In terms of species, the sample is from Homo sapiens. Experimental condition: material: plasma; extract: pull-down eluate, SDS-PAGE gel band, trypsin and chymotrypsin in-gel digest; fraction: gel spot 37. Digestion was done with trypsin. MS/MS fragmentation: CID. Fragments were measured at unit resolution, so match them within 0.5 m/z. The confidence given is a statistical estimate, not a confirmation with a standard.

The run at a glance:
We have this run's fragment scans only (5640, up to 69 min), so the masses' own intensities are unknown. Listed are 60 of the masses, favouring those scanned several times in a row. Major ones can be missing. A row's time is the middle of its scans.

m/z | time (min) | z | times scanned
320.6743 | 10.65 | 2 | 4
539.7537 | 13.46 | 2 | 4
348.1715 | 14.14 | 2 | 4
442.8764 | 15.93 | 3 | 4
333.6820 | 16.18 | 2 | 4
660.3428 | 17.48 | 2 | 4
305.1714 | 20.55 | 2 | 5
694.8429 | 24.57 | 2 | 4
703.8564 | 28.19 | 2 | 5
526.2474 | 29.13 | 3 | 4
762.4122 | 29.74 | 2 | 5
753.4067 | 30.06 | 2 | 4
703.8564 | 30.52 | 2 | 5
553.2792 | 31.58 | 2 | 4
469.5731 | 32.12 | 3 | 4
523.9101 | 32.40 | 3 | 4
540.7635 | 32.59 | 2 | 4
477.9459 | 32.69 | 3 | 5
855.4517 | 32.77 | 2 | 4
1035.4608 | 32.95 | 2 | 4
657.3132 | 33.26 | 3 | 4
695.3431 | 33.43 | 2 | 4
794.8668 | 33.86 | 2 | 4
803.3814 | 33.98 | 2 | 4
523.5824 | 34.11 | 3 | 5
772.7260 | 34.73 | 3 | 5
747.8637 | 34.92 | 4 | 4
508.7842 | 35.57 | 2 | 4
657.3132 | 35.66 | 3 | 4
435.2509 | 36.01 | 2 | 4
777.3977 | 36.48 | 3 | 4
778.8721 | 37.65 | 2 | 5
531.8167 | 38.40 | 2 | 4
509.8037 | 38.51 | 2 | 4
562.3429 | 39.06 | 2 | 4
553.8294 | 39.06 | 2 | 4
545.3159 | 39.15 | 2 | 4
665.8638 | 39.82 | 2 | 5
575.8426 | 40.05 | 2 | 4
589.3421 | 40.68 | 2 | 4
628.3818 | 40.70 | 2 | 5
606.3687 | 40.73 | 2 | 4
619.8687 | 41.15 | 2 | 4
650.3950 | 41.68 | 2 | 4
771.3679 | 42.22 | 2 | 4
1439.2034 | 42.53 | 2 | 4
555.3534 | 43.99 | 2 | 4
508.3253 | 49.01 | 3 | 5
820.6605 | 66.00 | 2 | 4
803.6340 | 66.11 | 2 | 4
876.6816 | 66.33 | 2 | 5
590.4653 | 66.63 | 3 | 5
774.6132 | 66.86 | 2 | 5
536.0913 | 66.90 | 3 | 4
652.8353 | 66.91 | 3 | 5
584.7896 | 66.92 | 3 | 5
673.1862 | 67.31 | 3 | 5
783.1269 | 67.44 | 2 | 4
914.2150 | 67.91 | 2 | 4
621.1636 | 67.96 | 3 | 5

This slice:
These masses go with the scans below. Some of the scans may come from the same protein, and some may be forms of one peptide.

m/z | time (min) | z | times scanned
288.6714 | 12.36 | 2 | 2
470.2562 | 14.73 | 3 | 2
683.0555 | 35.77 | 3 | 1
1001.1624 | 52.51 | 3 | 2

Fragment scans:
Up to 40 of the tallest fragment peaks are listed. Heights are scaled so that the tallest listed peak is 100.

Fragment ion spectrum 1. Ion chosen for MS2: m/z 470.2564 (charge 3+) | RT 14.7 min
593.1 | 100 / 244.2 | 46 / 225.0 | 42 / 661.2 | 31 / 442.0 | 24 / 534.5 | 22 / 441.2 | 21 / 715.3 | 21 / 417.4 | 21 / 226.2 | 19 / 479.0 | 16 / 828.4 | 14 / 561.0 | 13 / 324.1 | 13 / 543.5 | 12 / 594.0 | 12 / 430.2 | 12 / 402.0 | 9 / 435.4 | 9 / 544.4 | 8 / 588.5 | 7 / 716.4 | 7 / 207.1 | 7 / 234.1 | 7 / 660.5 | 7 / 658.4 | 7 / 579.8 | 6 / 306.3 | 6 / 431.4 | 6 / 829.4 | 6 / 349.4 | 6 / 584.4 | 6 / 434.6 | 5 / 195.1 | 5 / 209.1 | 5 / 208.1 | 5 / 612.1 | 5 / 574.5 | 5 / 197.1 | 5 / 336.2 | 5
Putative peptide: SHVEKLGNNPVSK (confidence 0.99)
Fragment matches:
593.1 | 100 y11²⁺ / 244.2 | 46 n/a / 225.0 | 42 b2 / 661.2 | 31 y12²⁺ / 442.0 | 24 n/a / 534.5 | 22 n/a / 441.2 | 21 n/a / 715.3 | 21 y7 / 417.4 | 21 n/a / 226.2 | 19 n/a / 479.0 | 16 y9²⁺ / 828.4 | 14 y8 / 561.0 | 13 n/a / 324.1 | 13 b3 / 543.5 | 12 y10²⁺ / 594.0 | 12 n/a / 430.2 | 12 y4 / 402.0 | 9 n/a / 435.4 | 9 n/a / 544.4 | 8 n/a / 588.5 | 7 b11²⁺ / 716.4 | 7 y7 iso1 / 207.1 | 7 b2-H2O / 234.1 | 7 y2 / 660.5 | 7 n/a / 658.4 | 7 y6 / 579.8 | 6 n/a / 306.3 | 6 n/a / 431.4 | 6 n/a / 829.4 | 6 y8 iso1 / 349.4 | 6 n/a / 584.4 | 6 n/a / 434.6 | 5 n/a / 195.1 | 5 n/a / 209.1 | 5 n/a / 208.1 | 5 n/a / 612.1 | 5 n/a / 574.5 | 5 n/a / 197.1 | 5 a2 / 336.2 | 5 n/a

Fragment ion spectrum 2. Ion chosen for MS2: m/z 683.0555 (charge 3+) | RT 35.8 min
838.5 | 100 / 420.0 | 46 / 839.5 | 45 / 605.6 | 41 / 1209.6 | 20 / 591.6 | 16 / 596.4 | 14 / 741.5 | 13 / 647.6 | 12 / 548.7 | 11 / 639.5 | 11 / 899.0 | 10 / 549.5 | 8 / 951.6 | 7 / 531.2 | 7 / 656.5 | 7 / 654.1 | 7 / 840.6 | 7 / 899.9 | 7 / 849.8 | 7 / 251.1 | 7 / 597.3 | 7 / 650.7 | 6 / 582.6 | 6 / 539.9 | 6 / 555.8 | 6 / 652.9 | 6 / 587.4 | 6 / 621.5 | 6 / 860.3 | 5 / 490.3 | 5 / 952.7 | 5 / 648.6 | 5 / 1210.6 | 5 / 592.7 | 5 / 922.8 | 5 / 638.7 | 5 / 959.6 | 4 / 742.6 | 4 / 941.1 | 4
Putative peptide: HLVSTTKTEVIPPLIENR (confidence 0.90)
Fragment matches:
838.5 | 100 y7 / 420.0 | 46 y7²⁺ / 839.5 | 45 y7 iso1 / 605.6 | 41 b11²⁺ / 1209.6 | 20 b11 / 591.6 | 16 n/a / 596.4 | 14 b11-H2O²⁺ / 741.5 | 13 y6 / 647.6 | 12 n/a / 548.7 | 11 b10²⁺ / 639.5 | 11 b6 / 899.0 | 10 y16²⁺ / 549.5 | 8 n/a / 951.6 | 7 y8 / 531.2 | 7 y4 / 656.5 | 7 n/a / 654.1 | 7 b12²⁺ / 840.6 | 7 n/a / 899.9 | 7 n/a / 849.8 | 7 y15²⁺ / 251.1 | 7 b2 / 597.3 | 7 n/a / 650.7 | 6 n/a / 582.6 | 6 n/a / 539.9 | 6 b10-H2O²⁺ / 555.8 | 6 n/a / 652.9 | 6 n/a / 587.4 | 6 n/a / 621.5 | 6 b6-H2O / 860.3 | 5 n/a / 490.3 | 5 b9-H2O²⁺ / 952.7 | 5 y8 iso1 / 648.6 | 5 n/a / 1210.6 | 5 b11 iso1 / 592.7 | 5 n/a / 922.8 | 5 n/a / 638.7 | 5 n/a / 959.6 | 4 n/a / 742.6 | 4 y6 iso1 / 941.1 | 4 n/a

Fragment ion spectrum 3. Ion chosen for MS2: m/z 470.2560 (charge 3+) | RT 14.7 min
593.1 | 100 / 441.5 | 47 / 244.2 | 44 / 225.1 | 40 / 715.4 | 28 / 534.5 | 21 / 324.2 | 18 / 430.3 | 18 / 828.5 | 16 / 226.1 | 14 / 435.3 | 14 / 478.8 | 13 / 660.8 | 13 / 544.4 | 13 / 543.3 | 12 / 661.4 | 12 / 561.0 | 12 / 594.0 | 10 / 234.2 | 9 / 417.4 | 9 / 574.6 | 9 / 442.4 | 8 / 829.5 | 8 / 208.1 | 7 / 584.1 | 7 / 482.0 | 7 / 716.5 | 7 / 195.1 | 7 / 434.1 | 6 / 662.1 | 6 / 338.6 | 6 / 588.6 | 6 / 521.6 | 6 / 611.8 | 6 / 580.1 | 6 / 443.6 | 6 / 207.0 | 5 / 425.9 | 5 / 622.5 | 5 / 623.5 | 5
Same precursor as scan 1 and at about the same time. The peaks in common include that scan's y2, y4, y7, y8, y9²⁺, y10²⁺, y11²⁺ and y12²⁺.
Putative peptide: SHVEKLGNNPVSK (confidence 0.99)
Fragment matches:
593.1 | 100 y11²⁺ / 441.5 | 47 y12³⁺ / 244.2 | 44 n/a / 225.1 | 40 b2 / 715.4 | 28 y7 / 534.5 | 21 y10-H2O²⁺ / 324.2 | 18 b3 / 430.3 | 18 y4 / 828.5 | 16 y8 / 226.1 | 14 n/a / 435.3 | 14 n/a / 478.8 | 13 y9²⁺ / 660.8 | 13 n/a / 544.4 | 13 y5 / 543.3 | 12 y10²⁺ / 661.4 | 12 y12²⁺ / 561.0 | 12 n/a / 594.0 | 10 n/a / 234.2 | 9 y2 / 417.4 | 9 n/a / 574.6 | 9 n/a / 442.4 | 8 n/a / 829.5 | 8 y8 iso1 / 208.1 | 7 n/a / 584.1 | 7 n/a / 482.0 | 7 n/a / 716.5 | 7 y7 iso1 / 195.1 | 7 n/a / 434.1 | 6 n/a / 662.1 | 6 n/a / 338.6 | 6 n/a / 588.6 | 6 n/a / 521.6 | 6 n/a / 611.8 | 6 n/a / 580.1 | 6 n/a / 443.6 | 6 n/a / 207.0 | 5 n/a / 425.9 | 5 n/a / 622.5 | 5 n/a / 623.5 | 5 n/a

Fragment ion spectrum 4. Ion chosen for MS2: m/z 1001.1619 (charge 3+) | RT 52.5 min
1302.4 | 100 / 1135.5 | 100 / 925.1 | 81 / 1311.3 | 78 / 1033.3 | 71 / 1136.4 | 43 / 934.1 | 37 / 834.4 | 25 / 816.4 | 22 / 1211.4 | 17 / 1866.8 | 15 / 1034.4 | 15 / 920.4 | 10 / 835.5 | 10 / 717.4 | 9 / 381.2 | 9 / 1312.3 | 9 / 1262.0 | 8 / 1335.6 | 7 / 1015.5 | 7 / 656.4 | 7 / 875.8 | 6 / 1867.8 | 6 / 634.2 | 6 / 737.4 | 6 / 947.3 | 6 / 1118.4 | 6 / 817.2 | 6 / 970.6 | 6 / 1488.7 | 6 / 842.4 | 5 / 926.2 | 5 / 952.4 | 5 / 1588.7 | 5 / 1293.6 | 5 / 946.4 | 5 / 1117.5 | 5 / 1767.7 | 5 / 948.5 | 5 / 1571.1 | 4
Putative peptide: YSQPEDSLIPFFEITVPESQLTVSQF (confidence 0.60)
Fragment matches:
1302.4 | 100 b23-H2O²⁺ / 1135.5 | 100 y10 / 925.1 | 81 b16-H2O²⁺ / 1311.3 | 78 b23²⁺ / 1033.3 | 71 b9 / 1136.4 | 43 y10 iso1 / 934.1 | 37 b16²⁺ / 834.4 | 25 n/a / 816.4 | 22 n/a / 1211.4 | 17 b21²⁺ / 1866.8 | 15 b16 / 1034.4 | 15 b9 iso1 / 920.4 | 10 b8 / 835.5 | 10 n/a / 717.4 | 9 n/a / 381.2 | 9 y3 / 1312.3 | 9 n/a / 1262.0 | 8 b22²⁺ / 1335.6 | 7 y12 / 1015.5 | 7 b9-H2O / 656.4 | 7 n/a / 875.8 | 6 n/a / 1867.8 | 6 b16 iso1 / 634.2 | 6 n/a / 737.4 | 6 n/a / 947.3 | 6 n/a / 1118.4 | 6 y10-NH3 / 817.2 | 6 n/a / 970.6 | 6 n/a / 1488.7 | 6 n/a / 842.4 | 5 n/a / 926.2 | 5 n/a / 952.4 | 5 n/a / 1588.7 | 5 n/a / 1293.6 | 5 n/a / 946.4 | 5 n/a / 1117.5 | 5 y10-H2O / 1767.7 | 5 b15 / 948.5 | 5 n/a / 1571.1 | 4 n/a

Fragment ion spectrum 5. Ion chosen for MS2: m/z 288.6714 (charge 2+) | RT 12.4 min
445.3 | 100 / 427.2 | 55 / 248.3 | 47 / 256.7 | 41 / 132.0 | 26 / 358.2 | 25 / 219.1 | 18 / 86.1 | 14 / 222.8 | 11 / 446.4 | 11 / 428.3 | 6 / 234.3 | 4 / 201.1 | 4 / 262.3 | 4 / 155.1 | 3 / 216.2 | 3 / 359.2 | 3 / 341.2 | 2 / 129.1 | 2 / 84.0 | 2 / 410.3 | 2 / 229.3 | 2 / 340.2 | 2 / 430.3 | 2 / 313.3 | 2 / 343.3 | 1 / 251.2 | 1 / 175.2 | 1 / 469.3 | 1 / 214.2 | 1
Putative peptide: unknown

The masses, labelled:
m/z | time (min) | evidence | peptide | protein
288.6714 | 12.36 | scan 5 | no label | -
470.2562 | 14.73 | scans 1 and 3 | SHVEKLGNNPVSK | APOB
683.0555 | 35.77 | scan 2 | HLVSTTKTEVIPPLIENR | APOB
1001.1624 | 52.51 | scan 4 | YSQPEDSLIPFFEITVPESQLTVSQF (uncertain) | APOB, if the peptide is right

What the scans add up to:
- Scans 1, 2 and 3: 2 peptides of Apolipoprotein B-100 (APOB, P04114). These scans cover residues 943-960 and 1438-1450 of its 4563 residues. Scan 4 may belong here too.